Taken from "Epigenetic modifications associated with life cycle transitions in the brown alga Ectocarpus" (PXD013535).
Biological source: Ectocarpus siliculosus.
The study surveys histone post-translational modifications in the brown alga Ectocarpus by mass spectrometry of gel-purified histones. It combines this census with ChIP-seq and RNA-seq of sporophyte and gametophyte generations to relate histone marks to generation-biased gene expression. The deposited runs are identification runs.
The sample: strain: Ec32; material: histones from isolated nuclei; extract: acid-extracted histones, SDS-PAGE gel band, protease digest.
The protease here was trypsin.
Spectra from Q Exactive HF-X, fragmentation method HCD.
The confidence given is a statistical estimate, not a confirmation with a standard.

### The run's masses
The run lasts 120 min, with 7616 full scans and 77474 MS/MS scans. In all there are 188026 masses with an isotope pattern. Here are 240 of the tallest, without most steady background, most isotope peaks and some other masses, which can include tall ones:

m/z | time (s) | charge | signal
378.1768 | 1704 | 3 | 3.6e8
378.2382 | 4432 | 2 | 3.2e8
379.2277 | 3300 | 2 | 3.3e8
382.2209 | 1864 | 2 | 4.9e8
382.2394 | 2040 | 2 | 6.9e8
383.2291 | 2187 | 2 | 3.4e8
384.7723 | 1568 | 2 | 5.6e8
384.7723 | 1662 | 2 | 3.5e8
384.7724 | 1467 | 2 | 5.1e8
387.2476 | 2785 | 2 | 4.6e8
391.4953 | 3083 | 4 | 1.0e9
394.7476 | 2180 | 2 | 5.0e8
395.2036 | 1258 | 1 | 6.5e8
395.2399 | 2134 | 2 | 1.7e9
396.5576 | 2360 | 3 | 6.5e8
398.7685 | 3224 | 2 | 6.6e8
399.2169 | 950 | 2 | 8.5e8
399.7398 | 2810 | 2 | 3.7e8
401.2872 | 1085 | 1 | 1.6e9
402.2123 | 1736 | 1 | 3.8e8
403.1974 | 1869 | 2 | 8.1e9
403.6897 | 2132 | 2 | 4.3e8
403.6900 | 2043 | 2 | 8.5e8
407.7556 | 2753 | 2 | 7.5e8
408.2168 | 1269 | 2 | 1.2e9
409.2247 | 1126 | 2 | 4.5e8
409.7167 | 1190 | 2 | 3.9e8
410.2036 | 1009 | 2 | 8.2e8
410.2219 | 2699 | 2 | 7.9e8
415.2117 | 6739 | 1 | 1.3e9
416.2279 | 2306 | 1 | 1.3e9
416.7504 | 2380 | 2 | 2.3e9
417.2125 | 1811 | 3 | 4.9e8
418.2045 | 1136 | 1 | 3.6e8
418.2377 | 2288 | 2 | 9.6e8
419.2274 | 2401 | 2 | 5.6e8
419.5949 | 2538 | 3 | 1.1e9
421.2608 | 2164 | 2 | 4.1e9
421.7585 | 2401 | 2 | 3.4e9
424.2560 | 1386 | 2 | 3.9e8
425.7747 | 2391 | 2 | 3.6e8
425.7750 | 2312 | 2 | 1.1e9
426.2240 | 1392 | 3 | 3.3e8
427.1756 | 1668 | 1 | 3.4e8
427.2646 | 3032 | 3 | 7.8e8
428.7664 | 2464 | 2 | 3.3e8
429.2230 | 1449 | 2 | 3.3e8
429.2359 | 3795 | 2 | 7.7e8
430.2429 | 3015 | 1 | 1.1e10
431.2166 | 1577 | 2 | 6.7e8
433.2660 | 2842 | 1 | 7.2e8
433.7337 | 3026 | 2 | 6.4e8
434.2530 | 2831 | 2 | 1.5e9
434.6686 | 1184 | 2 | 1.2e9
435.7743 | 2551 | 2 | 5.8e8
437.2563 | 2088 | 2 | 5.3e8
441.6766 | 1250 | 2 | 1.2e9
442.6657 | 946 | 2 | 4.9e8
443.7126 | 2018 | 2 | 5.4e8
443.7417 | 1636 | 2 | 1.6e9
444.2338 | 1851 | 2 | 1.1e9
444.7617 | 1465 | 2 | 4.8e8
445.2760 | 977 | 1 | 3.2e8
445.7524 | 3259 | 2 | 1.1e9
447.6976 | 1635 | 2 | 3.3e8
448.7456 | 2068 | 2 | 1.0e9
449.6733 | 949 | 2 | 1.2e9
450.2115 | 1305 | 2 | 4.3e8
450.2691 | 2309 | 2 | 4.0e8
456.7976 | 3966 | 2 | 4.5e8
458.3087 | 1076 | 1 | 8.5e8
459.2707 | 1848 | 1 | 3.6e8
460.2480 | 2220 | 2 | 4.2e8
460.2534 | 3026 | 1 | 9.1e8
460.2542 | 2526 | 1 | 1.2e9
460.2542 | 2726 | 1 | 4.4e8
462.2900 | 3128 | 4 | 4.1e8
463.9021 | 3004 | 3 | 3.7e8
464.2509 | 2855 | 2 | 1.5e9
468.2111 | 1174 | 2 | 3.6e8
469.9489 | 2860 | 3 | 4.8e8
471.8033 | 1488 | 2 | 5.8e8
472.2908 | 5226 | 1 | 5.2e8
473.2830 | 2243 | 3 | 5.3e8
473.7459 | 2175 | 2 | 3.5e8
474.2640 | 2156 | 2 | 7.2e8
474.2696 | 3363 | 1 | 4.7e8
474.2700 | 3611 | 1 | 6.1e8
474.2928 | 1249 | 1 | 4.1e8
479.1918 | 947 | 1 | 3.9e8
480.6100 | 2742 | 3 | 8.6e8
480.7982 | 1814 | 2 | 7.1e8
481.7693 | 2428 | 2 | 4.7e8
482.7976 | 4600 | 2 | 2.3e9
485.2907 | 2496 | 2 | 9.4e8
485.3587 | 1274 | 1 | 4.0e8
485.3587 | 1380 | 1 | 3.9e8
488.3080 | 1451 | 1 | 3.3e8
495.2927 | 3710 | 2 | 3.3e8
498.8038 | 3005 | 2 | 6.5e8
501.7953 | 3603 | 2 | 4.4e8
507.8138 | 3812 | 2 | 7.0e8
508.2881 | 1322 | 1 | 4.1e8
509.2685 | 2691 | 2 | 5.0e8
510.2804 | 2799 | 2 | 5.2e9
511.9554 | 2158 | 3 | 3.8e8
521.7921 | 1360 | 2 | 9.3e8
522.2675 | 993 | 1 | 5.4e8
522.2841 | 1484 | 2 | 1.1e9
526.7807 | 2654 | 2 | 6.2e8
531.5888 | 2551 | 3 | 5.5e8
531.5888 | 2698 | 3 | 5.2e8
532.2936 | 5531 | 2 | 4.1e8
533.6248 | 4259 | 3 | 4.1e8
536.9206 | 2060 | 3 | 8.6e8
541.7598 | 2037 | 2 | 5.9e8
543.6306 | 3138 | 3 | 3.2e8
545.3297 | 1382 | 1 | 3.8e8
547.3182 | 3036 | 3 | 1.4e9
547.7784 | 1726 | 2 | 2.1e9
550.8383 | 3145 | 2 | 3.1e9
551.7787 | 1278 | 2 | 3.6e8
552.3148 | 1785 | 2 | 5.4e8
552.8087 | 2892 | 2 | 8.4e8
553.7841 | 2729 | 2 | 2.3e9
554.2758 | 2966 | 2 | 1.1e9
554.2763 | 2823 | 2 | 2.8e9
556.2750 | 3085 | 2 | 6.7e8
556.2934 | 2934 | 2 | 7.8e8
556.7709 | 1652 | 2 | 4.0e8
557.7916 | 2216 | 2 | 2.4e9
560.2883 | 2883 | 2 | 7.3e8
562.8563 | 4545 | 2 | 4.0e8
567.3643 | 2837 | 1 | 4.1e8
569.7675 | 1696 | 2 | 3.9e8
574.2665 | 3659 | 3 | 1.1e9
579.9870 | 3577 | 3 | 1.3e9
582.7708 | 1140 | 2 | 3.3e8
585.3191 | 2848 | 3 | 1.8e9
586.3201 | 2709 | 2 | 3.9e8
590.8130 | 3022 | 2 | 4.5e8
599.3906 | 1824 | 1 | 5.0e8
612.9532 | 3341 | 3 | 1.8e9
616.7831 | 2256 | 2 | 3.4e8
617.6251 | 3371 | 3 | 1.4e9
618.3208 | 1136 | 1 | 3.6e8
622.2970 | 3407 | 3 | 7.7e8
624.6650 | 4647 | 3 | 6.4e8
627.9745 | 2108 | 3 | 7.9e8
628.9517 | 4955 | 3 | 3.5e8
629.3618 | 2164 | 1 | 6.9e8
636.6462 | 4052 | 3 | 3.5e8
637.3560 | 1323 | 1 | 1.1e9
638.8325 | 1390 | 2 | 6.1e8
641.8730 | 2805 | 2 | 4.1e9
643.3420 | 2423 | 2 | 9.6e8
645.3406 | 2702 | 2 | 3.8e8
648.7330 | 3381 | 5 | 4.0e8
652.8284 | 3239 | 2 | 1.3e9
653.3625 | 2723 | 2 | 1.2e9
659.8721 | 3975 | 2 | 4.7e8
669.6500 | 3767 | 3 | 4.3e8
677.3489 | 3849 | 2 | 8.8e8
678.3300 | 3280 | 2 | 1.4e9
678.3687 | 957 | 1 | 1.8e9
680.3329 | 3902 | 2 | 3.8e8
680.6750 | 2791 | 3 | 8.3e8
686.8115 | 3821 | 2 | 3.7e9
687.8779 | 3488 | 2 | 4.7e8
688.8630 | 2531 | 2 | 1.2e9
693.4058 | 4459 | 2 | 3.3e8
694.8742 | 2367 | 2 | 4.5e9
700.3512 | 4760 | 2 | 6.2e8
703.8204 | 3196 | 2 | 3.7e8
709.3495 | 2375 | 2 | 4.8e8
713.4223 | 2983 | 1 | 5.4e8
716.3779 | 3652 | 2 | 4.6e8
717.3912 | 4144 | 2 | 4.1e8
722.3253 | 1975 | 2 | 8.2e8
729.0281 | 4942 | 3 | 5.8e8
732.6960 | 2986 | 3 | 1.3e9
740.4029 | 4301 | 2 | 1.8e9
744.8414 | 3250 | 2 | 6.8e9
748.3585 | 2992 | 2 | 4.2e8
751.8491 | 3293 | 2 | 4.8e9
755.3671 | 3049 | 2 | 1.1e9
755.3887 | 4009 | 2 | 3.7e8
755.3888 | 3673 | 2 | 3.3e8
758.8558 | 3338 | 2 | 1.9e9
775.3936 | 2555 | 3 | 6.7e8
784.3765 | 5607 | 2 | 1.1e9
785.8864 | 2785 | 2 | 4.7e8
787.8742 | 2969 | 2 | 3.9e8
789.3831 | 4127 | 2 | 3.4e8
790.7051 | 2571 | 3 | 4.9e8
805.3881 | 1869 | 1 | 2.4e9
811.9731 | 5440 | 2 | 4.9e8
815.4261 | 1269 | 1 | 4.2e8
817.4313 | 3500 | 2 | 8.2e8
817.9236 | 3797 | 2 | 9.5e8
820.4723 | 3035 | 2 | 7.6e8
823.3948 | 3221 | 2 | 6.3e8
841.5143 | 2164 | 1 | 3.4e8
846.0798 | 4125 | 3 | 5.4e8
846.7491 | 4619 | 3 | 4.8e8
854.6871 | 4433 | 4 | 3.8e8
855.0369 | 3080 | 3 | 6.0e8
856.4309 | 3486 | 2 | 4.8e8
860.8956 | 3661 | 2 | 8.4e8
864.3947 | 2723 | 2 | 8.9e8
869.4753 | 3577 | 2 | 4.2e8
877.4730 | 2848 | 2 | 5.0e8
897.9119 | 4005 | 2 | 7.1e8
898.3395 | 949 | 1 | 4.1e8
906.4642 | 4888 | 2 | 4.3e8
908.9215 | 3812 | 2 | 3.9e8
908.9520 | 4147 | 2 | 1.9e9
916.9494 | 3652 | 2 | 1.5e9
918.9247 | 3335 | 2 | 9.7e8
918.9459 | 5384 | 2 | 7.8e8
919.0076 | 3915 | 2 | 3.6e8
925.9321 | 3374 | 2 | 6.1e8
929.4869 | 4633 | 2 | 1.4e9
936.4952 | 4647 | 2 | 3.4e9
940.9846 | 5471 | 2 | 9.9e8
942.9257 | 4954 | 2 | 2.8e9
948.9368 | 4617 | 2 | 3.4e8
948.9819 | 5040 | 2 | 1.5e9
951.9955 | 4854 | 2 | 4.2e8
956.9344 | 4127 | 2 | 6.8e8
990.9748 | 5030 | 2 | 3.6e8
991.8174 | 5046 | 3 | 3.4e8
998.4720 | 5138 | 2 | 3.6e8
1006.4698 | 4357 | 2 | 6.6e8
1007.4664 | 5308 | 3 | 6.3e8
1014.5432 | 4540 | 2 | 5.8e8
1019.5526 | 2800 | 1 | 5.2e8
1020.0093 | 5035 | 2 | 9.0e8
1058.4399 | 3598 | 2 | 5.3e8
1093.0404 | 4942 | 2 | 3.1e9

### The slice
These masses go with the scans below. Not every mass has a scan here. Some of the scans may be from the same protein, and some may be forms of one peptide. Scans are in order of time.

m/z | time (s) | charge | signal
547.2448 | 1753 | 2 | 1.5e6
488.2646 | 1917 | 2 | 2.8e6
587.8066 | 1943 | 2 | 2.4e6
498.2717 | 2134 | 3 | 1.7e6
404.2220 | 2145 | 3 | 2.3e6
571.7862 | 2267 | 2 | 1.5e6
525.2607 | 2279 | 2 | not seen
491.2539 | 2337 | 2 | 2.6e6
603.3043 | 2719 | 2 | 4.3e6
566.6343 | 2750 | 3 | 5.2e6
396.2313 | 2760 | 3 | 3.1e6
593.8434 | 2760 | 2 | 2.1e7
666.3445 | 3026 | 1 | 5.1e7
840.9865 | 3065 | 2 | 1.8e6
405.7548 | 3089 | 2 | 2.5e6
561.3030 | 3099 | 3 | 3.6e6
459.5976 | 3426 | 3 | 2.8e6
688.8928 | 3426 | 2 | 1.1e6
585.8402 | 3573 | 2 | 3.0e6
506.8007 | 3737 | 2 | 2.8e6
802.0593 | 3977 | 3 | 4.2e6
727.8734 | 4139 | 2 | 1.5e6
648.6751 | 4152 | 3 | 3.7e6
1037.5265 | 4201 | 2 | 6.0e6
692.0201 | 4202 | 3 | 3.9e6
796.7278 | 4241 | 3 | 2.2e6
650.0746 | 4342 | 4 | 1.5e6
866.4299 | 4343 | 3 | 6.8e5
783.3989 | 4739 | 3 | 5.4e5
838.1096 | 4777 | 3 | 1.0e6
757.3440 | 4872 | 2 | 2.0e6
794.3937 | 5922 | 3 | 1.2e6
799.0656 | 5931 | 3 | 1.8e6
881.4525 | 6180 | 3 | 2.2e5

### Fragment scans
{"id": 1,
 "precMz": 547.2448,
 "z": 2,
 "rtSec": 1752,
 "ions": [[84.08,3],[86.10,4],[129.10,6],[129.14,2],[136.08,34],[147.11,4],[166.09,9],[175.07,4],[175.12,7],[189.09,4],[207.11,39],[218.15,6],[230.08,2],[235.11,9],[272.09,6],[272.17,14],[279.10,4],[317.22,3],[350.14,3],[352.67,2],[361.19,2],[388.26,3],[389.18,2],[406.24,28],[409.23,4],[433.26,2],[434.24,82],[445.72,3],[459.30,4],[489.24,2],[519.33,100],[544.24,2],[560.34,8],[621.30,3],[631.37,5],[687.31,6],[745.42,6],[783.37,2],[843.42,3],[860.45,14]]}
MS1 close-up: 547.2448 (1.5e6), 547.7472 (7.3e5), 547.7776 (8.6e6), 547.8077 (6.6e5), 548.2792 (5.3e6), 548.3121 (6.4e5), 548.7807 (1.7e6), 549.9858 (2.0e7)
First choice: unidentified
Part of the spectrum fits: AYDNATAAVAK/2 at m/z 547.78, with 147.11 (y1), 218.15 (y2), 235.11 (b2), 317.22 (y3), 350.14 (b3), 388.26 (y4), 459.30 (y5), 560.34 (y6), 631.37 (y7), 745.42 (y8), 860.45 (y9)

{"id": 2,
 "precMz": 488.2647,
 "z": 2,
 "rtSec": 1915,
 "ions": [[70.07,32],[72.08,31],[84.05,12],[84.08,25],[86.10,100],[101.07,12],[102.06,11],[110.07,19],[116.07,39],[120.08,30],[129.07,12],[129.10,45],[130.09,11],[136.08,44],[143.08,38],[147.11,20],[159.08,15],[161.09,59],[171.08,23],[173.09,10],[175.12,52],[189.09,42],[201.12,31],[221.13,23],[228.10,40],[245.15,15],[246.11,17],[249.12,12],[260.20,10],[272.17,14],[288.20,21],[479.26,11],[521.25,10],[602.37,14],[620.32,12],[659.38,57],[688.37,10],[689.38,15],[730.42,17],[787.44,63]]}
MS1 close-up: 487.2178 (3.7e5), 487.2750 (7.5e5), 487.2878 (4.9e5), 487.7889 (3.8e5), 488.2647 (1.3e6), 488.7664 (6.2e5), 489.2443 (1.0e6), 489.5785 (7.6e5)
First choice: STGAGSLNIR (prob. 0.99)
Protein: Plastid lipid-associated protein/fibrillin conserved domain-containing protein (Esi_0297_0004, D7FVN2)
Annotation: 175.12 (y1), 288.20 (y2), 602.37 (y5), 659.38 (y6), 730.42 (y7), 787.44 (y8), 189.09 (b2), 246.11 (b3), 171.08 (b2-H2O), 228.10 (b3-H2O), 161.09 (a2), 479.26 (parent-H2O++), 101.07 (GA-CO internal), 129.07 (GA internal), 159.08 (TG internal), 201.12 (SL internal), 86.10 (Imm-L/I)

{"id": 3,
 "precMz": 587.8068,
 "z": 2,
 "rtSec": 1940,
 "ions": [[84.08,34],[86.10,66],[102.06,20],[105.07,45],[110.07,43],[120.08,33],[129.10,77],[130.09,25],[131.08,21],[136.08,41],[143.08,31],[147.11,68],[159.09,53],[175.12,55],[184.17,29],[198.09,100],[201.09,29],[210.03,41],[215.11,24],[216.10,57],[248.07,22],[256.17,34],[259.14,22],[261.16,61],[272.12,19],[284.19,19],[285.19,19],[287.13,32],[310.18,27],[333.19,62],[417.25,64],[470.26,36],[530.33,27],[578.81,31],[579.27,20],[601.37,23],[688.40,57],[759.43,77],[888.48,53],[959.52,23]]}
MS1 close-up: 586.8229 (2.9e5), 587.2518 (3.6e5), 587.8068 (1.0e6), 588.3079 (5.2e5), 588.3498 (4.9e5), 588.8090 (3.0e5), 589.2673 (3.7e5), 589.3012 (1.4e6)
First choice: GSAAEASAIGVGGK (prob. 0.99)
Protein: Ubiquitin thioesterase OTU (Esi_0000_0198, D8LB24)
Annotation: 147.11 (y1), 261.16 (y3), 417.25 (y5), 530.33 (y6), 601.37 (y7), 688.40 (y8), 759.43 (y9), 888.48 (y10), 959.52 (y11), 216.10 (b3), 287.13 (b4), 129.10 (y1-H2O), 130.09 (y1-NH3), 198.09 (b3-H2O), 259.14 (a4), 143.08 (AA internal), 201.09 (AE internal), 272.12 (AAE internal), 84.08 (Imm-K-NH3), 86.10 (Imm-L/I), 102.06 (Imm-E)

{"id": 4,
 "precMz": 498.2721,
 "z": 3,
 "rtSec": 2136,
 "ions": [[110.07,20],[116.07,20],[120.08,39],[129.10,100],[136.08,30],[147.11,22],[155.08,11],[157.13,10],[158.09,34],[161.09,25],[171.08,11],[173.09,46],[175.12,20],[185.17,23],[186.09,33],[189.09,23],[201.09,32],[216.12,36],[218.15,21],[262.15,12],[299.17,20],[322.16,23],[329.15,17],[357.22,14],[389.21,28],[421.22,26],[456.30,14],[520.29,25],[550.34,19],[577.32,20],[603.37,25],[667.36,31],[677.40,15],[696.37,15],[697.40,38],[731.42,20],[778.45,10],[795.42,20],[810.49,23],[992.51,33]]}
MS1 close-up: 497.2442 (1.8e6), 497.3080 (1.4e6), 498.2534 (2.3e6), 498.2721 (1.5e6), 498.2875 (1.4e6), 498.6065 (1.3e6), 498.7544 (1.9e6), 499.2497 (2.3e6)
First choice: TSALKPAQSYELGK (prob. 0.70)
Protein: Plastid lipid-associated protein/fibrillin conserved domain-containing protein (Esi_0297_0004, D7FVN2), if the peptide is right
Annotation: 147.11 (y1), 992.51 (y9), 696.37 (y13++), 189.09 (b2), 129.10 (y1-H2O), 171.08 (b2-H2O), 161.09 (a2), 136.08 (Imm-Y)
Apparently also in the isolation window: AEQFVVM[Oxidation]R/2 at m/z 498.25, with 175.12 (y1), 201.09 (b2), 322.16 (y2), 329.15 (b3), 421.22 (y3), 520.29 (y4), 667.36 (y5), 795.42 (y6)

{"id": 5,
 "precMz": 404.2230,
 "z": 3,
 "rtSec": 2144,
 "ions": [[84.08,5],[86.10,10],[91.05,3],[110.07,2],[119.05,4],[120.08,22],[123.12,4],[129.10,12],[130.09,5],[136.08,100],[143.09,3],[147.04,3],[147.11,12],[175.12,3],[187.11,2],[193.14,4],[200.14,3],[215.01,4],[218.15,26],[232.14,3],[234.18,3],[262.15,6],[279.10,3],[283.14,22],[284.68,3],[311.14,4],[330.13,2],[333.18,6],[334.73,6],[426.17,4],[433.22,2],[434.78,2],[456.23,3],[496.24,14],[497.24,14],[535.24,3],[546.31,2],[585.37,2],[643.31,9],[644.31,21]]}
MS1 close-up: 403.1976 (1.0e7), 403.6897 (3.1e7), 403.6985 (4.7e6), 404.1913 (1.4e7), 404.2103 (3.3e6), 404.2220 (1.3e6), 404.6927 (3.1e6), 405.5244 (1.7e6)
First choice: QAIHILSADSR (prob. 0.50)
Protein: Ubiquitin thioesterase OTU (Esi_0000_0198, D8LB24), if the peptide is right
Annotation: 175.12 (y1), 262.15 (y2), 535.24 (y5), 433.22 (b4-NH3), 546.31 (b5-NH3), 86.10 (Imm-L/I), 110.07 (Imm-H)

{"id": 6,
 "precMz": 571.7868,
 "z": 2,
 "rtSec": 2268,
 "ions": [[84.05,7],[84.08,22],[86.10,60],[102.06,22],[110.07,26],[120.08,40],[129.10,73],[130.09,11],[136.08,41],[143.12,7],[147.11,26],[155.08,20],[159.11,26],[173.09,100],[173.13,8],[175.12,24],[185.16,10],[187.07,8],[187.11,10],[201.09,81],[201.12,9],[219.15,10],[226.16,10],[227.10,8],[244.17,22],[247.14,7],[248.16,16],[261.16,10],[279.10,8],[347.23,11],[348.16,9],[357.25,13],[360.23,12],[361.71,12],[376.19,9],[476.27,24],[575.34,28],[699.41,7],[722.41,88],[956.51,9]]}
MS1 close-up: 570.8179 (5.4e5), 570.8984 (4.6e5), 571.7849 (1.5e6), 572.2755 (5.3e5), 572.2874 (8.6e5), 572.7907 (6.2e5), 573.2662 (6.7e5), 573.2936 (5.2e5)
First choice: unknown

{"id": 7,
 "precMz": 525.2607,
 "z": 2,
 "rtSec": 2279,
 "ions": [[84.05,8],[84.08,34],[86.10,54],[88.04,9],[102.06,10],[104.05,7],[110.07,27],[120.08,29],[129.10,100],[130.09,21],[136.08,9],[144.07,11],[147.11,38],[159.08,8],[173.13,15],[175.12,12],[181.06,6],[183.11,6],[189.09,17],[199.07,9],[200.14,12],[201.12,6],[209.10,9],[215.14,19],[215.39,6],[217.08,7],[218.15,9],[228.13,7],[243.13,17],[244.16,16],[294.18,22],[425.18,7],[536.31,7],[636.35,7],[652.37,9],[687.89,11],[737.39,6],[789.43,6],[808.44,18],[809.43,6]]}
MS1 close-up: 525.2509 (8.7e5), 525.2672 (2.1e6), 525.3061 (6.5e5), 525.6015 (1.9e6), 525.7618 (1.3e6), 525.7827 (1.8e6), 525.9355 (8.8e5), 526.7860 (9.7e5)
First choice: SLDSLEETR (prob. 0.90)
Protein: DUF1015 domain-containing protein (Esi_0040_0083, D7G0D7)
Annotation: 175.12 (y1), 201.12 (b2), 183.11 (b2-H2O), 173.13 (a2), 84.05 (Imm-E-H2O), 86.10 (Imm-L/I), 88.04 (Imm-D), 102.06 (Imm-E)

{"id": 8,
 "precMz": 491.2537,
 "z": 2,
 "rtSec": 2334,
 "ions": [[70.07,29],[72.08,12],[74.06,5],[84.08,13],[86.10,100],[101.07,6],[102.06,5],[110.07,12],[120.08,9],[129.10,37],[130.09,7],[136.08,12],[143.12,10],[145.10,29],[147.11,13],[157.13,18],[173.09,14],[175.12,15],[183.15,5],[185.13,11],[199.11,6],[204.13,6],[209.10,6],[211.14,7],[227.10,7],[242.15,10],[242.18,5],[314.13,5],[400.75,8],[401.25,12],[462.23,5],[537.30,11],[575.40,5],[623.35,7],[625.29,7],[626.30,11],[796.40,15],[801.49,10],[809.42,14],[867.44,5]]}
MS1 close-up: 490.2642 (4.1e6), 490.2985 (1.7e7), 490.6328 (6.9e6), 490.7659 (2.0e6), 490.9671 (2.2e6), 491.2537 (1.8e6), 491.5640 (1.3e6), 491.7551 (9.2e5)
First choice: TAGETSFLR (prob. 0.90)
Protein: DUF1015 domain-containing protein (Esi_0040_0083, D7G0D7)
Annotation: 175.12 (y1), 623.35 (y5), 809.42 (y7), 173.09 (b2), 74.06 (a1), 145.10 (a2), 86.10 (Imm-L/I), 102.06 (Imm-E), 120.08 (Imm-F)

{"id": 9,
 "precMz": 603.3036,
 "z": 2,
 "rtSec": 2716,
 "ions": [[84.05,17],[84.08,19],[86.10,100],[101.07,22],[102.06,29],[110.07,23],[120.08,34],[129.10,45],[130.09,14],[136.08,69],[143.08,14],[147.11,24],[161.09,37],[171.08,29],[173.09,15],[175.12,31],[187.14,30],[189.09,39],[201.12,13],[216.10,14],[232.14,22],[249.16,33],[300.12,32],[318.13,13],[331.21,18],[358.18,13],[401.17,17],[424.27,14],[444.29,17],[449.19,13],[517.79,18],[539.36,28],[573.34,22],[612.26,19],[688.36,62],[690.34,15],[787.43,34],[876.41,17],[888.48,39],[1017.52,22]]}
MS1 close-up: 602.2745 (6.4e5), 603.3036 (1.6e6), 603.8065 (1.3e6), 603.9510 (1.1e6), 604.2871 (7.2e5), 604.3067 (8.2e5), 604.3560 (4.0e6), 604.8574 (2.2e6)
First choice: TSETVDEIVGR (prob. 0.99)
Protein: DUF1015 domain-containing protein (Esi_0040_0083, D7G0D7)
Annotation: 175.12 (y1), 232.14 (y2), 331.21 (y3), 444.29 (y4), 573.34 (y5), 688.36 (y6), 787.43 (y7), 888.48 (y8), 1017.52 (y9), 189.09 (b2), 318.13 (b3), 171.08 (b2-H2O), 300.12 (b3-H2O), 401.17 (b4-H2O), 161.09 (a2), 201.12 (TV internal), 84.05 (Imm-E-H2O), 86.10 (Imm-L/I), 102.06 (Imm-E)

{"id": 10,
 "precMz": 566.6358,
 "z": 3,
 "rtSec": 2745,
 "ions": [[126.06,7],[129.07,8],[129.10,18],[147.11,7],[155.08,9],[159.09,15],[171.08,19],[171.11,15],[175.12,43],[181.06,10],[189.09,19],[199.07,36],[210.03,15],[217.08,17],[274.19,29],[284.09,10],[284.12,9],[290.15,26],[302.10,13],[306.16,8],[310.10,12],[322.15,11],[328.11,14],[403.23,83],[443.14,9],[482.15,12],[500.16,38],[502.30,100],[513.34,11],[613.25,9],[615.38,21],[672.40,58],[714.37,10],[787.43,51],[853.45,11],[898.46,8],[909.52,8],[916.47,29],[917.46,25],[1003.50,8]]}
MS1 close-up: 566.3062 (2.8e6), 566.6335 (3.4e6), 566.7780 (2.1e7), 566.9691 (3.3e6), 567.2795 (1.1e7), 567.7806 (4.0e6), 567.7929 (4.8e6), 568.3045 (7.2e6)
First choice: GAATM[Oxidation]VLETGTHPGVLK (prob. 0.90)
Protein: Pyrroline-5-carboxylate reductase (P5CR, D7G6J4)
Annotation: 147.11 (y1), 513.34 (y5), 909.52 (y9), 129.07 (b2), 129.10 (y1-H2O)
Apparently also in the isolation window: ESEDGLVLDR/2 at m/z 566.78, with 175.12 (y1), 217.08 (b2), 290.15 (y2), 403.23 (y3), 502.30 (y4), 615.38 (y5), 672.40 (y6), 787.43 (y7), 916.47 (y8), 1003.50 (y9)

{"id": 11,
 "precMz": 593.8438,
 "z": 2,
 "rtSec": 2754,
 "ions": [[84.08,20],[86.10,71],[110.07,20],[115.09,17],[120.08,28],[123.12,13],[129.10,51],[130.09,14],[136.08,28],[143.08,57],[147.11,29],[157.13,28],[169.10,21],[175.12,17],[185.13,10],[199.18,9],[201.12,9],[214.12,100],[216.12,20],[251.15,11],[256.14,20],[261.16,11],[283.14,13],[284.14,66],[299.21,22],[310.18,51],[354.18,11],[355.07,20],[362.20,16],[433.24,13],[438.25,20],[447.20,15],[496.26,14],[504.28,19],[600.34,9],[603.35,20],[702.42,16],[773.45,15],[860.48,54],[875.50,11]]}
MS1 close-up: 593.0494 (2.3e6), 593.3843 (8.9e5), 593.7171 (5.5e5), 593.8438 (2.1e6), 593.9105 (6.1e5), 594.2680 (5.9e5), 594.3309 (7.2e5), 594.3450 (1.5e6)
First choice: AAAISAVVAATNK (prob. 0.99)
Protein: Pyrroline-5-carboxylate reductase (P5CR, D7G6J4)
Annotation: 147.11 (y1), 261.16 (y2), 362.20 (y3), 433.24 (y4), 504.28 (y5), 603.35 (y6), 702.42 (y7), 773.45 (y8), 860.48 (y9), 143.08 (b2), 214.12 (b3), 129.10 (y1-H2O), 130.09 (y1-NH3), 115.09 (a2), 157.13 (AI-CO internal), 185.13 (AI internal), 201.12 (IS internal), 84.08 (Imm-K-NH3), 86.10 (Imm-L/I)

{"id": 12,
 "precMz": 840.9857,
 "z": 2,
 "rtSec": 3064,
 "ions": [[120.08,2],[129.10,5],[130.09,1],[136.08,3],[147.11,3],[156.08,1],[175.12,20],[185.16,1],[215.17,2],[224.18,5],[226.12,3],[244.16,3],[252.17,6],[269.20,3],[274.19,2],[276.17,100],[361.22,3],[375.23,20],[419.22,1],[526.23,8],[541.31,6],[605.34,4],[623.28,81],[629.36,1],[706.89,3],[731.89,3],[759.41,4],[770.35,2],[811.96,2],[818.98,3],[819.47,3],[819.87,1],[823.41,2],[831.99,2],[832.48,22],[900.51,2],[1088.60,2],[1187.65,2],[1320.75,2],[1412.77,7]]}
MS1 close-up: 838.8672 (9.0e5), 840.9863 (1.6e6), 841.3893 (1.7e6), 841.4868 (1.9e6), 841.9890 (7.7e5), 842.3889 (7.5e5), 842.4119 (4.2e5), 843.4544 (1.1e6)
First choice: no reliable match

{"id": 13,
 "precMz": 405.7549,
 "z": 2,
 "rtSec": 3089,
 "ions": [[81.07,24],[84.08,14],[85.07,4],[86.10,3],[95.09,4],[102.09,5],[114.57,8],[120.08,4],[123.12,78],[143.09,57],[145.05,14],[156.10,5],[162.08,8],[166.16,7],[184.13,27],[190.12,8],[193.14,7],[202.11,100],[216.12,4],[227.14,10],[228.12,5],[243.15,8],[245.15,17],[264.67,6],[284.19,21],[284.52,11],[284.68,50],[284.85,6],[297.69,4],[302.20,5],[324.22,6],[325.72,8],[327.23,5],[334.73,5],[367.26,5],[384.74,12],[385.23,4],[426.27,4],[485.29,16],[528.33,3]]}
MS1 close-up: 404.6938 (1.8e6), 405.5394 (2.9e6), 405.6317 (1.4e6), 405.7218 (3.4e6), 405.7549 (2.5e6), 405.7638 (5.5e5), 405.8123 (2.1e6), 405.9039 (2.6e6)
First choice: unassigned

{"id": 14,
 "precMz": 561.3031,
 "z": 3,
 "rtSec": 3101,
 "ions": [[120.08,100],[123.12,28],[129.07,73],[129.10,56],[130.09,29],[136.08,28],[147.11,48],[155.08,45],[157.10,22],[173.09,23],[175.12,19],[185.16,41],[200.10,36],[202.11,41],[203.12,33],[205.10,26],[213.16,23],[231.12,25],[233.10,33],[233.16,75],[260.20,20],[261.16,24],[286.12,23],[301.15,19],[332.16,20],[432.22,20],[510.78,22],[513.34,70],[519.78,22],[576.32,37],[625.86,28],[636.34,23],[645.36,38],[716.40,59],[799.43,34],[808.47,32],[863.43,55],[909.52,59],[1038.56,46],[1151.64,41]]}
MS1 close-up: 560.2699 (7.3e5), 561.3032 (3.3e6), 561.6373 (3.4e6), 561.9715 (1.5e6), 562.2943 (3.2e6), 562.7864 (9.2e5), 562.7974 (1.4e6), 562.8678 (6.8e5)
Compared with scan 10, the neutral mass is about 16.00 Da lighter. Recurring here: that scan's b2, y1, y5 and y9.
First choice: GAATMVLETGTHPGVLK (prob. 0.99)
Protein: Pyrroline-5-carboxylate reductase (P5CR, D7G6J4)
Annotation: 147.11 (y1), 260.20 (y2), 513.34 (y5), 808.47 (y8), 909.52 (y9), 1038.56 (y10), 519.78 (y10++), 1151.64 (y11), 576.32 (y11++), 625.86 (y12++), 129.07 (b2), 200.10 (b3), 301.15 (b4), 129.10 (y1-H2O), 130.09 (y1-NH3), 510.78 (y10-H2O++), 332.16 (TMV internal)

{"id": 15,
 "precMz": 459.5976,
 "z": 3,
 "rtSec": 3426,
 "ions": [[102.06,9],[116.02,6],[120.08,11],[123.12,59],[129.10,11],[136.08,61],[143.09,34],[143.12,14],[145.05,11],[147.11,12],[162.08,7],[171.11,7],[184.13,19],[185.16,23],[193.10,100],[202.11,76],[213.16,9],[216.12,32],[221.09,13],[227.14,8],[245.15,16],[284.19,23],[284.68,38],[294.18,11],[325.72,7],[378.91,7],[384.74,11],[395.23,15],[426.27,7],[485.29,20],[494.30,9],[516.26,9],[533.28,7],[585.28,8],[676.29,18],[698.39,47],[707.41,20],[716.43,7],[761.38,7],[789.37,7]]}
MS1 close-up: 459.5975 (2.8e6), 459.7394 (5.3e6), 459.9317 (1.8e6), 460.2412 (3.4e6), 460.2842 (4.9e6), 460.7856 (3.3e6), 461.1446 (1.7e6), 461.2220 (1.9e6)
First choice: VAVDYLVDNLKK (prob. 0.90)
Protein: Ubiquitin thioesterase OTU (Esi_0000_0198, D8LB24)
Annotation: 147.11 (y1), 716.43 (y6), 171.11 (b2), 129.10 (y1-H2O), 143.12 (a2), 136.08 (Imm-Y)

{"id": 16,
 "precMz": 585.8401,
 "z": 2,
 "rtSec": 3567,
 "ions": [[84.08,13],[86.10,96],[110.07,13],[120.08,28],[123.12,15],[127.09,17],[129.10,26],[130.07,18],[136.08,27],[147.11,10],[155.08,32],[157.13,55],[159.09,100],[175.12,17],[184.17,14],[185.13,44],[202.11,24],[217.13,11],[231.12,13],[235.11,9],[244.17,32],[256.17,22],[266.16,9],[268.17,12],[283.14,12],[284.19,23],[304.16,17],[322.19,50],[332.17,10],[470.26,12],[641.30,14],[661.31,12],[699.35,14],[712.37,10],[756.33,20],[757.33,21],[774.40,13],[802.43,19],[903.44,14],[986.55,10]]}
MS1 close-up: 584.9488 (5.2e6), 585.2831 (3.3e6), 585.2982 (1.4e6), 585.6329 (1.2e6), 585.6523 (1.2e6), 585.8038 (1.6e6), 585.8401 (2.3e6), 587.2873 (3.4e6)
First choice: LAAVARERER (prob. 0.50)
Protein: Uncharacterized protein (Esi_0753_0001, D7G6L4), if the peptide is right
Annotation: 175.12 (y1), 304.16 (y2), 986.55 (y8), 185.13 (b2), 256.17 (b3), 157.13 (a2), 86.10 (Imm-L/I)

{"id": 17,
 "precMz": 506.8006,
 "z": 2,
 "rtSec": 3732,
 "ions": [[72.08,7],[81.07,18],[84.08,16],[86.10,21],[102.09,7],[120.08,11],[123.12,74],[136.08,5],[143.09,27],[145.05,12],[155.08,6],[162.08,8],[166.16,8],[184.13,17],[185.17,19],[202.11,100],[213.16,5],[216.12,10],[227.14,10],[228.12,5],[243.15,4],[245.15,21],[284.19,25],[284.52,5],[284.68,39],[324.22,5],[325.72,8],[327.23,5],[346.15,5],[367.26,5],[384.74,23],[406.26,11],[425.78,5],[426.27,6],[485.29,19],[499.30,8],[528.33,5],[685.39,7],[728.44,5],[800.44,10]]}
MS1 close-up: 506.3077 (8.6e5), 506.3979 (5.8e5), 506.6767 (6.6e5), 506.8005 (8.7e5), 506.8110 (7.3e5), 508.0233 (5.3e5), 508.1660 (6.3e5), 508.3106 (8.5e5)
First choice: VIGPFPNLR (prob. 0.25)
Protein: Plastid lipid-associated protein/fibrillin conserved domain-containing protein (Esi_0297_0004, D7FVN2), if the peptide is right
Annotation: 499.30 (y4), 800.44 (y7), 213.16 (b2), 185.17 (a2), 72.08 (Imm-V), 86.10 (Imm-L/I), 120.08 (Imm-F)

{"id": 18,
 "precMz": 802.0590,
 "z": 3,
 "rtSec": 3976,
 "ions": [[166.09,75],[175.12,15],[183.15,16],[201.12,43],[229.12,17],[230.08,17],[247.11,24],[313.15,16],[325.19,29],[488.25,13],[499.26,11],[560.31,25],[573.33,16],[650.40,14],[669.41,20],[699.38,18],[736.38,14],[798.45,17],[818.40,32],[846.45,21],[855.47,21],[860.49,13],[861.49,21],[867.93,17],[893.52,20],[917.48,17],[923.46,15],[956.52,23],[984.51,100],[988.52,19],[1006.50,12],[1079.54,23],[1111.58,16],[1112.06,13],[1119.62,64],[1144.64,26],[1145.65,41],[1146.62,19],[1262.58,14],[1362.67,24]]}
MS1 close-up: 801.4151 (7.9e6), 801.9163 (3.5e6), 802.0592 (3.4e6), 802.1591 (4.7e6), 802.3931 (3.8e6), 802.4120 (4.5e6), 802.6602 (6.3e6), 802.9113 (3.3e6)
First choice: VM[Oxidation]PNTPC[Propionamide]LVSESAAAFSLGSHAK (prob. 0.35)
Protein: Pyrroline-5-carboxylate reductase (P5CR, D7G6J4), if the peptide is right
Annotation: 499.26 (y5), 699.38 (y7), 846.45 (y8), 917.48 (y9), 988.52 (y10), 1362.67 (y14), 923.46 (y18++), 1079.54 (y21++), 247.11 (b2), 201.12 (y2-NH3), 313.15 (PNT internal)

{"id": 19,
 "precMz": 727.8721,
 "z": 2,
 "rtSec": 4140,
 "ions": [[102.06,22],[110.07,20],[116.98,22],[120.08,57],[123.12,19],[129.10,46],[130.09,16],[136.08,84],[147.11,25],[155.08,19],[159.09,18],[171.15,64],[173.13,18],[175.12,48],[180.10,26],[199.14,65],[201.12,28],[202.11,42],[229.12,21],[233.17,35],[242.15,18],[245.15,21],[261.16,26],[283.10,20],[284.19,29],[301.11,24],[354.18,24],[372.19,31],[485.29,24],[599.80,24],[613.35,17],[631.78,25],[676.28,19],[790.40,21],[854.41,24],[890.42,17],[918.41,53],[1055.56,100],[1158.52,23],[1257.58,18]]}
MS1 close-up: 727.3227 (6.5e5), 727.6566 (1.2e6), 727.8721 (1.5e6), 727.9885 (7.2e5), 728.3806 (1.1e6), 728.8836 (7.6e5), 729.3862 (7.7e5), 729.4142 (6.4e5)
First choice: EGGGVPNSPLSWVR (prob. 0.60)
Protein: Chitinase-domain containing protein (Esi_0153_0024, D7FL31), if the peptide is right
Annotation: 175.12 (y1), 1055.56 (y9), 301.11 (b4), 283.10 (b4-H2O), 890.42 (b10-H2O), 102.06 (a1), 159.09 (Imm-W)

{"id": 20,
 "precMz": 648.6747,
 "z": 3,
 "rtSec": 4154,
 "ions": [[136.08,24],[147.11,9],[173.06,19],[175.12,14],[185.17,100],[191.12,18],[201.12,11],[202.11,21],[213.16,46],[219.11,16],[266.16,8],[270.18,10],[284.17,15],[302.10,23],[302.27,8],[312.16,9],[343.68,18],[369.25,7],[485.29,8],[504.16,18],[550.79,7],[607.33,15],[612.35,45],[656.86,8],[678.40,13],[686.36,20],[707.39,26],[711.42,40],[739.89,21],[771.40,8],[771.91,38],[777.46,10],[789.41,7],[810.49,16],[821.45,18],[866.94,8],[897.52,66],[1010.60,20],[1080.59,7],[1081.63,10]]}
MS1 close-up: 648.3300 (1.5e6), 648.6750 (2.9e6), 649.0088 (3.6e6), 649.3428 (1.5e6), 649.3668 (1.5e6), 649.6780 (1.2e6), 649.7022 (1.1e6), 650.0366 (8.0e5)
First choice: LVFASDDDAISVVGTGLHK (prob. 0.99)
Protein: Plastid lipid-associated protein/fibrillin conserved domain-containing protein (Esi_0297_0004, D7FVN2)
Annotation: 147.11 (y1), 284.17 (y2), 612.35 (y6), 711.42 (y7), 810.49 (y8), 897.52 (y9), 1010.60 (y10), 1081.63 (y11), 213.16 (b2), 266.16 (y2-H2O), 185.17 (a2), 191.12 (FA-CO internal), 201.12 (IS internal), 219.11 (FA internal), 302.10 (DDA internal)

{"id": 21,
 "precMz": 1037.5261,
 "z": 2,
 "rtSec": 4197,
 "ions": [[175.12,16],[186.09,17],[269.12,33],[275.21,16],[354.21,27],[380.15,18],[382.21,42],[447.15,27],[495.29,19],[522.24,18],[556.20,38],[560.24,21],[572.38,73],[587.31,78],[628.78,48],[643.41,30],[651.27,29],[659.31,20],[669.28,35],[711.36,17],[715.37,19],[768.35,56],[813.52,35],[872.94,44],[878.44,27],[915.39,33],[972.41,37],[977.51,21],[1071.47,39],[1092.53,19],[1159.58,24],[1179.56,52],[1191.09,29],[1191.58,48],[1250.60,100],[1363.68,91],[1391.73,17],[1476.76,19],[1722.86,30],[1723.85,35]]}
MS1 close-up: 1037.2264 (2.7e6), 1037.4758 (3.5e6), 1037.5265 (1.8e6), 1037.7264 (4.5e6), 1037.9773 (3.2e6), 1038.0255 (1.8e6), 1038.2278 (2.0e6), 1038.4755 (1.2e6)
First choice: VTEPGNIIASDVYQPSLDR (prob. 0.99)
Protein: Pyrroline-5-carboxylate reductase (P5CR, D7G6J4)
Annotation: 175.12 (y1), 587.31 (y5), 715.37 (y6), 878.44 (y7), 977.51 (y8), 1092.53 (y9), 1179.56 (y10), 1250.60 (y11), 1363.68 (y12), 1476.76 (y13), 872.94 (y16++), 711.36 (b7), 269.12 (PGN internal), 382.21 (PGNI internal), 495.29 (PGNII internal)

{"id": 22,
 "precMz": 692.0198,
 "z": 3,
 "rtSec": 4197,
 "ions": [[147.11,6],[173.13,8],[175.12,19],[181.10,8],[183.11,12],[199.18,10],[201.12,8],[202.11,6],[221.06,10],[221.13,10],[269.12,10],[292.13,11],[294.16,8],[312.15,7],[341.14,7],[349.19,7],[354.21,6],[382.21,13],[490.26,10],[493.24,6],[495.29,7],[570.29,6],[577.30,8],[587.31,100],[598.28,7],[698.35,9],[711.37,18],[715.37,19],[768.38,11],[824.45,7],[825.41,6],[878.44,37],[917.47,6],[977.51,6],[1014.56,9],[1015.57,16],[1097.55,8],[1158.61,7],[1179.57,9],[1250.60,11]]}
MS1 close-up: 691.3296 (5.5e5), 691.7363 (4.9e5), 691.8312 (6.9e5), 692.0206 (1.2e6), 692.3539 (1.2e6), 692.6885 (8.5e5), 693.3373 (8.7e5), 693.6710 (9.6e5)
Same neutral mass as scan 21, in a different charge state and at about the same time. Shared peaks include that scan's b7, y1, y5, y6, y7, y8, y10 and y11.
First choice: VTEPGNIIASDVYQPSLDR (prob. 0.99)
Protein: Pyrroline-5-carboxylate reductase (P5CR, D7G6J4)
Annotation: 175.12 (y1), 490.26 (y4), 587.31 (y5), 294.16 (y5++), 715.37 (y6), 878.44 (y7), 977.51 (y8), 1179.57 (y10), 1250.60 (y11), 201.12 (b2), 598.28 (b6), 711.37 (b7), 824.45 (b8), 1097.55 (b11), 570.29 (y5-NH3), 698.35 (y6-NH3), 349.19 (y6-H2O++), 183.11 (b2-H2O), 312.15 (b3-H2O), 173.13 (a2), 269.12 (PGN internal), 292.13 (YQ internal), 382.21 (PGNI internal), 495.29 (PGNII internal)

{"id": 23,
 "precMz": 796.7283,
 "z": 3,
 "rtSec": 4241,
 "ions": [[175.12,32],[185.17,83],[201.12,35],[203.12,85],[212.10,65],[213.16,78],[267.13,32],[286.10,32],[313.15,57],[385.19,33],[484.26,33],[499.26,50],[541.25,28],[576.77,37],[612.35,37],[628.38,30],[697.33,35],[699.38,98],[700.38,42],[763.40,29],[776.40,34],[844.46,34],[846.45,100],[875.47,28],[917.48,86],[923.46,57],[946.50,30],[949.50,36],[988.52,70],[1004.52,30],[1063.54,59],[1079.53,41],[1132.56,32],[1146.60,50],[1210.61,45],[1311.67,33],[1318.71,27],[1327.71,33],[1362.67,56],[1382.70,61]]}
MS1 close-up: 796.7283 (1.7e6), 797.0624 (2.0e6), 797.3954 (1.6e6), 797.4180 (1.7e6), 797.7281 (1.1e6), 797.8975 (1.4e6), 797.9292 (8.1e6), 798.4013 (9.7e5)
First choice: VMPNTPC[Propionamide]LVSESAAAFSLGSHAK (prob. 0.35)
Protein: Pyrroline-5-carboxylate reductase (P5CR, D7G6J4), if the peptide is right
Annotation: 499.26 (y5), 612.35 (y6), 699.38 (y7), 846.45 (y8), 917.48 (y9), 988.52 (y10), 1146.60 (y12), 1362.67 (y14), 923.46 (y18++), 1079.53 (y21++), 201.12 (y2-NH3), 203.12 (a2), 185.17 (LV-CO internal), 212.10 (PN internal), 213.16 (LV internal), 313.15 (PNT internal), 385.19 (PC[Propionamide]L internal), 484.26 (PC[Propionamide]LV internal), 697.33 (PNTPC[Propionamide]L internal)

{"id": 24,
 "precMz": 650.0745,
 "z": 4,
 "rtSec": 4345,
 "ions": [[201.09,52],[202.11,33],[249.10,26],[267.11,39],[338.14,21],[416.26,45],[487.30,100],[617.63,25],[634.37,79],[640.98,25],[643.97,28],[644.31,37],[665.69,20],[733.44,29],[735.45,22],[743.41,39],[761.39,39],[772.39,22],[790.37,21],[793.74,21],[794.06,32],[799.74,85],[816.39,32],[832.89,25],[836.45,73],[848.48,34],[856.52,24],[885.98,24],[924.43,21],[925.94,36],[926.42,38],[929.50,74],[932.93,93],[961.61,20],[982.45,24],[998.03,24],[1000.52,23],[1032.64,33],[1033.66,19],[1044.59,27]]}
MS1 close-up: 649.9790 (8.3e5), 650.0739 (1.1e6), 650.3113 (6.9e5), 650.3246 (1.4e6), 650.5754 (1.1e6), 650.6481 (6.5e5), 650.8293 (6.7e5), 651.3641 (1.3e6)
First choice: AEDGTEHSVWAVRDPVDVFAIQR (prob. 0.99)
Protein: DUF1015 domain-containing protein (Esi_0040_0083, D7G0D7)
Annotation: 416.26 (y3), 487.30 (y4), 634.37 (y5), 733.44 (y6), 1044.59 (y9), 743.41 (y13++), 836.45 (y14++), 885.98 (y15++), 929.50 (y16++), 998.03 (y17++), 665.69 (y17+++), 761.39 (y20+++), 799.74 (y21+++), 201.09 (b2), 932.93 (b17++), 982.45 (b18++), 249.10 (EH-H2O internal), 267.11 (EH internal)

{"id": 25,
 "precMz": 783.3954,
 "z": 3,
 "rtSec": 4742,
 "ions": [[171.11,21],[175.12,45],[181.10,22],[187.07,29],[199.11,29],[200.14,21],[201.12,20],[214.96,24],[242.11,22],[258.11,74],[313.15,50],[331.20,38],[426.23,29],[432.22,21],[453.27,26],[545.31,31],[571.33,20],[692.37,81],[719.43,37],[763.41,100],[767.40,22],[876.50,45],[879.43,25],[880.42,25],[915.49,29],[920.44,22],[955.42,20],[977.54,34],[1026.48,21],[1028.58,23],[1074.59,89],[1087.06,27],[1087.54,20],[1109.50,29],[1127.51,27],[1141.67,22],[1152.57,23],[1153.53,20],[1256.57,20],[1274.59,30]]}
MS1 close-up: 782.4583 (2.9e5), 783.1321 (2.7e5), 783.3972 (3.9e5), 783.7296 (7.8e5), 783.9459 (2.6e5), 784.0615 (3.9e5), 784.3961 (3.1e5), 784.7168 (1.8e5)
First choice: GAEGFQEHVATFPTLAFIQER (prob. 0.99)
Protein: Chitinase-domain containing protein (Esi_0153_0024, D7FL31)
Annotation: 175.12 (y1), 432.22 (y3), 545.31 (y4), 692.37 (y5), 763.41 (y6), 876.50 (y7), 977.54 (y8), 1074.59 (y9), 258.11 (b3), 955.42 (b9), 1026.48 (b10), 1127.51 (b11), 1274.59 (b12), 1087.54 (b20++), 1109.50 (b11-H2O), 1256.57 (b12-H2O), 171.11 (VA internal), 181.10 (PT-H2O internal), 187.07 (EG internal), 199.11 (PT internal)

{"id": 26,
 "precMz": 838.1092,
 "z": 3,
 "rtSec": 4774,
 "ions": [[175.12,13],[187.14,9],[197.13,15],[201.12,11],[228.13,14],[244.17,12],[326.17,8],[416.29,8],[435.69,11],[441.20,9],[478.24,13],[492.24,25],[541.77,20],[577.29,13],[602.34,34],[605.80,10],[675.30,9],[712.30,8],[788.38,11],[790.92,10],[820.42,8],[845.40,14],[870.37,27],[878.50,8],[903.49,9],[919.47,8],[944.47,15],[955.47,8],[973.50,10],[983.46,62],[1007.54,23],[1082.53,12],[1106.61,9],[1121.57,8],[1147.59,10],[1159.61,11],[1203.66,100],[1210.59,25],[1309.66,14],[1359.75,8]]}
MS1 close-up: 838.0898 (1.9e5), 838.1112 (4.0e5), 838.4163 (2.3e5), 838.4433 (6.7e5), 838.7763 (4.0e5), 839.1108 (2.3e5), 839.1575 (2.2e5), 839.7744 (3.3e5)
First choice: M[Oxidation]GEHLQTGIVAGVPVEDYALGVIK (prob. 0.90)
Protein: DUF1015 domain-containing protein (Esi_0040_0083, D7G0D7)
Annotation: 416.29 (y4), 878.50 (y8), 1007.54 (y9), 1106.61 (y10), 1203.66 (y11), 602.34 (y11++), 1359.75 (y13), 870.37 (b8), 435.69 (b8++), 983.46 (b9), 492.24 (b9++), 1082.53 (b10), 541.77 (b10++), 577.29 (b11++), 1210.59 (b12), 605.80 (b12++), 1309.66 (b13), 919.47 (b9-CH4SO), 955.47 (a9), 197.13 (VP internal), 228.13 (VAG internal), 326.17 (PVE internal), 441.20 (PVED internal), 675.30 (PVEDYA internal)

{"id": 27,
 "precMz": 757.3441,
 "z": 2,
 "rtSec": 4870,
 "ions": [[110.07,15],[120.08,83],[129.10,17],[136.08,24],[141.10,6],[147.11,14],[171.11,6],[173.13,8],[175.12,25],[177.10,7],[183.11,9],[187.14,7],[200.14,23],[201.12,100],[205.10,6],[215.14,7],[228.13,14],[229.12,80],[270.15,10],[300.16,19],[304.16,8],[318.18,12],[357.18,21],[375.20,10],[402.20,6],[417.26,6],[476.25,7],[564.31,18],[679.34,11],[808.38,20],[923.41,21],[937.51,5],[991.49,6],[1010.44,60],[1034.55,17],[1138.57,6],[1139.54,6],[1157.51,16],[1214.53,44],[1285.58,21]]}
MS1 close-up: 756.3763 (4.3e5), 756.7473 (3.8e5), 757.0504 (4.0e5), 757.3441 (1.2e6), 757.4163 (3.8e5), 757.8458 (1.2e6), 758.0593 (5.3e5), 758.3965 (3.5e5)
First choice: DLAGFSDEDFLER (prob. 0.99)
Protein: DUF1015 domain-containing protein (Esi_0040_0083, D7G0D7)
Annotation: 175.12 (y1), 304.16 (y2), 564.31 (y4), 679.34 (y5), 808.38 (y6), 923.41 (y7), 1010.44 (y8), 1157.51 (y9), 1214.53 (y10), 229.12 (b2), 300.16 (b3), 357.18 (b4), 201.12 (a2), 177.10 (GF-CO internal), 205.10 (GF internal), 120.08 (Imm-F)

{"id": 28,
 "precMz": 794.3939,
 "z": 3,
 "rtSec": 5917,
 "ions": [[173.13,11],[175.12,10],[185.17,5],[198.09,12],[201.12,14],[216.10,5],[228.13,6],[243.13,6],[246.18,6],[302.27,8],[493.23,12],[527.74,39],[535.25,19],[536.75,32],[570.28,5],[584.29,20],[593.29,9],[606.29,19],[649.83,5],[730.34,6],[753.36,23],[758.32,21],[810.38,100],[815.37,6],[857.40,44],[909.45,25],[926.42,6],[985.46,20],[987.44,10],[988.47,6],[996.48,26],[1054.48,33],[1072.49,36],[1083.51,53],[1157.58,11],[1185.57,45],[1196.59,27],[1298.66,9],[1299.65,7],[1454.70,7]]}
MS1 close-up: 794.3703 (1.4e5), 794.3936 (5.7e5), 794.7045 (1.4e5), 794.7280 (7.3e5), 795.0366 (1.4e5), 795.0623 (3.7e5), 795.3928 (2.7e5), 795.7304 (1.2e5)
First choice: DEDRELVQSLLSSVGFAC[Carbamidomethyl]EVK (prob. 0.99)
Protein: Pyrroline-5-carboxylate reductase (P5CR, D7G6J4)
Annotation: 246.18 (y2), 535.25 (y4), 606.29 (y5), 753.36 (y6), 810.38 (y7), 909.45 (y8), 996.48 (y9), 1083.51 (y10), 1196.59 (y11), 758.32 (b6), 857.40 (b7), 985.46 (b8), 493.23 (b8++), 1072.49 (b9), 536.75 (b9++), 1185.57 (b10), 593.29 (b10++), 1298.66 (b11), 649.83 (b11++), 1054.48 (b9-H2O), 527.74 (b9-H2O++), 584.29 (b10-H2O++), 1454.70 (b13-H2O), 730.34 (a6), 1157.58 (a10), 173.13 (SL-CO internal), 198.09 (QS-H2O internal), 201.12 (SL internal), 216.10 (QS internal), 228.13 (VQ internal), 243.13 (EL internal)

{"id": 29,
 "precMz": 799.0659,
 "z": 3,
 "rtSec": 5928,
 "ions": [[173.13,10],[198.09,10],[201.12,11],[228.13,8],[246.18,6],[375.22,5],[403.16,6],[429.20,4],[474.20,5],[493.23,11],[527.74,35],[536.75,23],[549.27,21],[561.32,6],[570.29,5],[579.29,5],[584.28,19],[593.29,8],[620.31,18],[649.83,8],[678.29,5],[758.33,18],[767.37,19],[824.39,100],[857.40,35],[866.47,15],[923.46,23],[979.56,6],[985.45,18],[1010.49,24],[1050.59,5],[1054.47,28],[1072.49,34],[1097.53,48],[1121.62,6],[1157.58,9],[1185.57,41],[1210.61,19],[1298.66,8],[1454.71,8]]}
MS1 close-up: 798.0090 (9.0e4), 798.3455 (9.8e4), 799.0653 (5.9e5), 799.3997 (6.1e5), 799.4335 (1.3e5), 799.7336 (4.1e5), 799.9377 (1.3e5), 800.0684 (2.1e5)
Against scan 28, this peptide measures about 14.02 Da heavier. The peaks in common include that scan's b8++, b9, b9++, b10, b10++, b11, b11++ and y2. Shifted by that mass: scan 28's y4 to 549.27, y5 to 620.31, y6 to 767.37, y7 to 824.39, y8 to 923.46.
First choice: DEDRELVQSLLSSVGFAC[Propionamide]EVK (prob. 0.75)
Protein: Pyrroline-5-carboxylate reductase (P5CR, D7G6J4), if the peptide is right
Annotation: 246.18 (y2), 375.22 (y3), 549.27 (y4), 620.31 (y5), 767.37 (y6), 824.39 (y7), 923.46 (y8), 1010.49 (y9), 1097.53 (y10), 1210.61 (y11), 758.33 (b6), 857.40 (b7), 429.20 (b7++), 985.45 (b8), 493.23 (b8++), 1072.49 (b9), 536.75 (b9++), 1185.57 (b10), 593.29 (b10++), 1298.66 (b11), 649.83 (b11++), 1054.47 (b9-H2O), 527.74 (b9-H2O++), 584.28 (b10-H2O++), 1454.71 (b13-H2O), 1157.58 (a10), 173.13 (SL-CO internal), 201.12 (SL internal), 228.13 (VQ internal), 403.16 (C[Propionamide]EV internal), 474.20 (AC[Propionamide]EV internal)

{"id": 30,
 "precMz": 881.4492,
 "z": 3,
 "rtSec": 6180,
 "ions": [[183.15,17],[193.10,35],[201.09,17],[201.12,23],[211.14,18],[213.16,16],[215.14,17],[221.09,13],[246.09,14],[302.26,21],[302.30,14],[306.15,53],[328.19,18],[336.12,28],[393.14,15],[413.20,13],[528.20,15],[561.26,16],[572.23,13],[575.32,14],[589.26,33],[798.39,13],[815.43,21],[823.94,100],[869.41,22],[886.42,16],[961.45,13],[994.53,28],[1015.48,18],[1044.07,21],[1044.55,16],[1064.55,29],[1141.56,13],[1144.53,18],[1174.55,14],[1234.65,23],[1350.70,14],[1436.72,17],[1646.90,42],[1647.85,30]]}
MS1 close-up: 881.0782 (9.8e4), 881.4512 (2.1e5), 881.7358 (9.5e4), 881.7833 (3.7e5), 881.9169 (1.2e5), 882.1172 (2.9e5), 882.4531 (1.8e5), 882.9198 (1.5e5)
First choice: GYDGYVLDIPLSDGIEEFVSGIKR (prob. 0.85)
Protein: Chitinase-domain containing protein (Esi_0153_0024, D7FL31)
Annotation: 1436.72 (y13), 1646.90 (y15), 823.94 (y15++), 994.53 (y18++), 1044.07 (y19++), 221.09 (b2), 336.12 (b3), 393.14 (b4), 815.43 (y15-NH3++), 193.10 (a2), 328.19 (VLD internal), 413.20 (PLSD internal)

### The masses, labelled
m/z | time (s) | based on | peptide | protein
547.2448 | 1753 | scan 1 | unknown | -
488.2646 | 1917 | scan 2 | STGAGSLNIR | Plastid lipid-associated protein/fibrillin conserved domain-containing protein (D7FVN2)
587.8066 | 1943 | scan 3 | GSAAEASAIGVGGK | Ubiquitin thioesterase OTU (D8LB24)
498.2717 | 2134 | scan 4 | TSALKPAQSYELGK (uncertain) | Plastid lipid-associated protein/fibrillin conserved domain-containing protein (D7FVN2), if the peptide is right
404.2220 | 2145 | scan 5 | QAIHILSADSR (uncertain) | Ubiquitin thioesterase OTU (D8LB24), if the peptide is right
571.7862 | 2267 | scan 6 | unknown | -
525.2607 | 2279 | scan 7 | SLDSLEETR | DUF1015 domain-containing protein (D7G0D7)
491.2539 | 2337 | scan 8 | TAGETSFLR | DUF1015 domain-containing protein (D7G0D7)
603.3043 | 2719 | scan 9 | TSETVDEIVGR | DUF1015 domain-containing protein (D7G0D7)
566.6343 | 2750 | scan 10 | GAATM[Oxidation]VLETGTHPGVLK | P5CR
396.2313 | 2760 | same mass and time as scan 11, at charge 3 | AAAISAVVAATNK | P5CR
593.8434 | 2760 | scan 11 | AAAISAVVAATNK | P5CR
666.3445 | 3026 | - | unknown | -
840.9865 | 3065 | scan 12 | unknown | -
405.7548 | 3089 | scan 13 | unknown | -
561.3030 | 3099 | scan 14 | GAATMVLETGTHPGVLK | P5CR
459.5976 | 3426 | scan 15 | VAVDYLVDNLKK | Ubiquitin thioesterase OTU (D8LB24)
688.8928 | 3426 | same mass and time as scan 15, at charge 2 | VAVDYLVDNLKK | Ubiquitin thioesterase OTU (D8LB24)
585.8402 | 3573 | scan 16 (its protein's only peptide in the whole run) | LAAVARERER (only a guess) | Uncharacterized protein (D7G6L4), if the peptide is right (rests on one peptide)
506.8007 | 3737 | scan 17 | VIGPFPNLR (only a guess) | Plastid lipid-associated protein/fibrillin conserved domain-containing protein (D7FVN2), if the peptide is right
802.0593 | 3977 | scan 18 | VM[Oxidation]PNTPC[Propionamide]LVSESAAAFSLGSHAK (only a guess) | P5CR, if the peptide is right
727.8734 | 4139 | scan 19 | EGGGVPNSPLSWVR (uncertain) | Chitinase-domain containing protein (D7FL31), if the peptide is right
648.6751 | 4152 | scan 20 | LVFASDDDAISVVGTGLHK | Plastid lipid-associated protein/fibrillin conserved domain-containing protein (D7FVN2)
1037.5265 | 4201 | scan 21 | VTEPGNIIASDVYQPSLDR | P5CR
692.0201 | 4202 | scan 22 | VTEPGNIIASDVYQPSLDR | P5CR
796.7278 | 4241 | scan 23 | VMPNTPC[Propionamide]LVSESAAAFSLGSHAK (only a guess) | P5CR, if the peptide is right
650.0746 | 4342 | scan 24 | AEDGTEHSVWAVRDPVDVFAIQR | DUF1015 domain-containing protein (D7G0D7)
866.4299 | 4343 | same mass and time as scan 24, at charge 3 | AEDGTEHSVWAVRDPVDVFAIQR | DUF1015 domain-containing protein (D7G0D7)
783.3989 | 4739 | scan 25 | GAEGFQEHVATFPTLAFIQER | Chitinase-domain containing protein (D7FL31)
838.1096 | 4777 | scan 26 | M[Oxidation]GEHLQTGIVAGVPVEDYALGVIK | DUF1015 domain-containing protein (D7G0D7)
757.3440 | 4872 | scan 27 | DLAGFSDEDFLER | DUF1015 domain-containing protein (D7G0D7)
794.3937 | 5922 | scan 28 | DEDRELVQSLLSSVGFAC[Carbamidomethyl]EVK | P5CR
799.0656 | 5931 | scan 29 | DEDRELVQSLLSSVGFAC[Propionamide]EVK (uncertain) | P5CR, if the peptide is right
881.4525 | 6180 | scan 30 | GYDGYVLDIPLSDGIEEFVSGIKR | Chitinase-domain containing protein (D7FL31)

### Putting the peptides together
- Scans 2 and 20: 2 peptides of Plastid lipid-associated protein/fibrillin conserved domain-containing protein (Esi_0297_0004, D7FVN2). These scans cover residues 102-120 and 168-177 of its 256 residues. Scans 4 and 17 may belong here too.
- Scans 3 and 15: 2 peptides of Ubiquitin thioesterase OTU (Esi_0000_0198, D8LB24). These scans cover residues 96-107 and 249-262 of its 387 residues. Scan 5 may belong here too.
- Scans 7, 8, 9, 24, 26 and 27: 6 peptides of DUF1015 domain-containing protein (Esi_0040_0083, D7G0D7). These scans cover residues 39-47, 98-121, 154-164, 176-198, 266-278 and 423-431 of its 431 residues.
- Scans 10, 11, 14, 21, 22 and 28: 4 peptides of Pyrroline-5-carboxylate reductase (P5CR, D7G6J4). These scans cover residues 36-54, 149-169, 218-234 and 258-270 of its 279 residues. Scans 18, 23 and 29 may belong here too.
- Scans 25 and 30: 2 peptides of Chitinase-domain containing protein (Esi_0153_0024, D7FL31). These scans cover residues 259-282 and 424-444 of its 471 residues. Scan 19 may belong here too.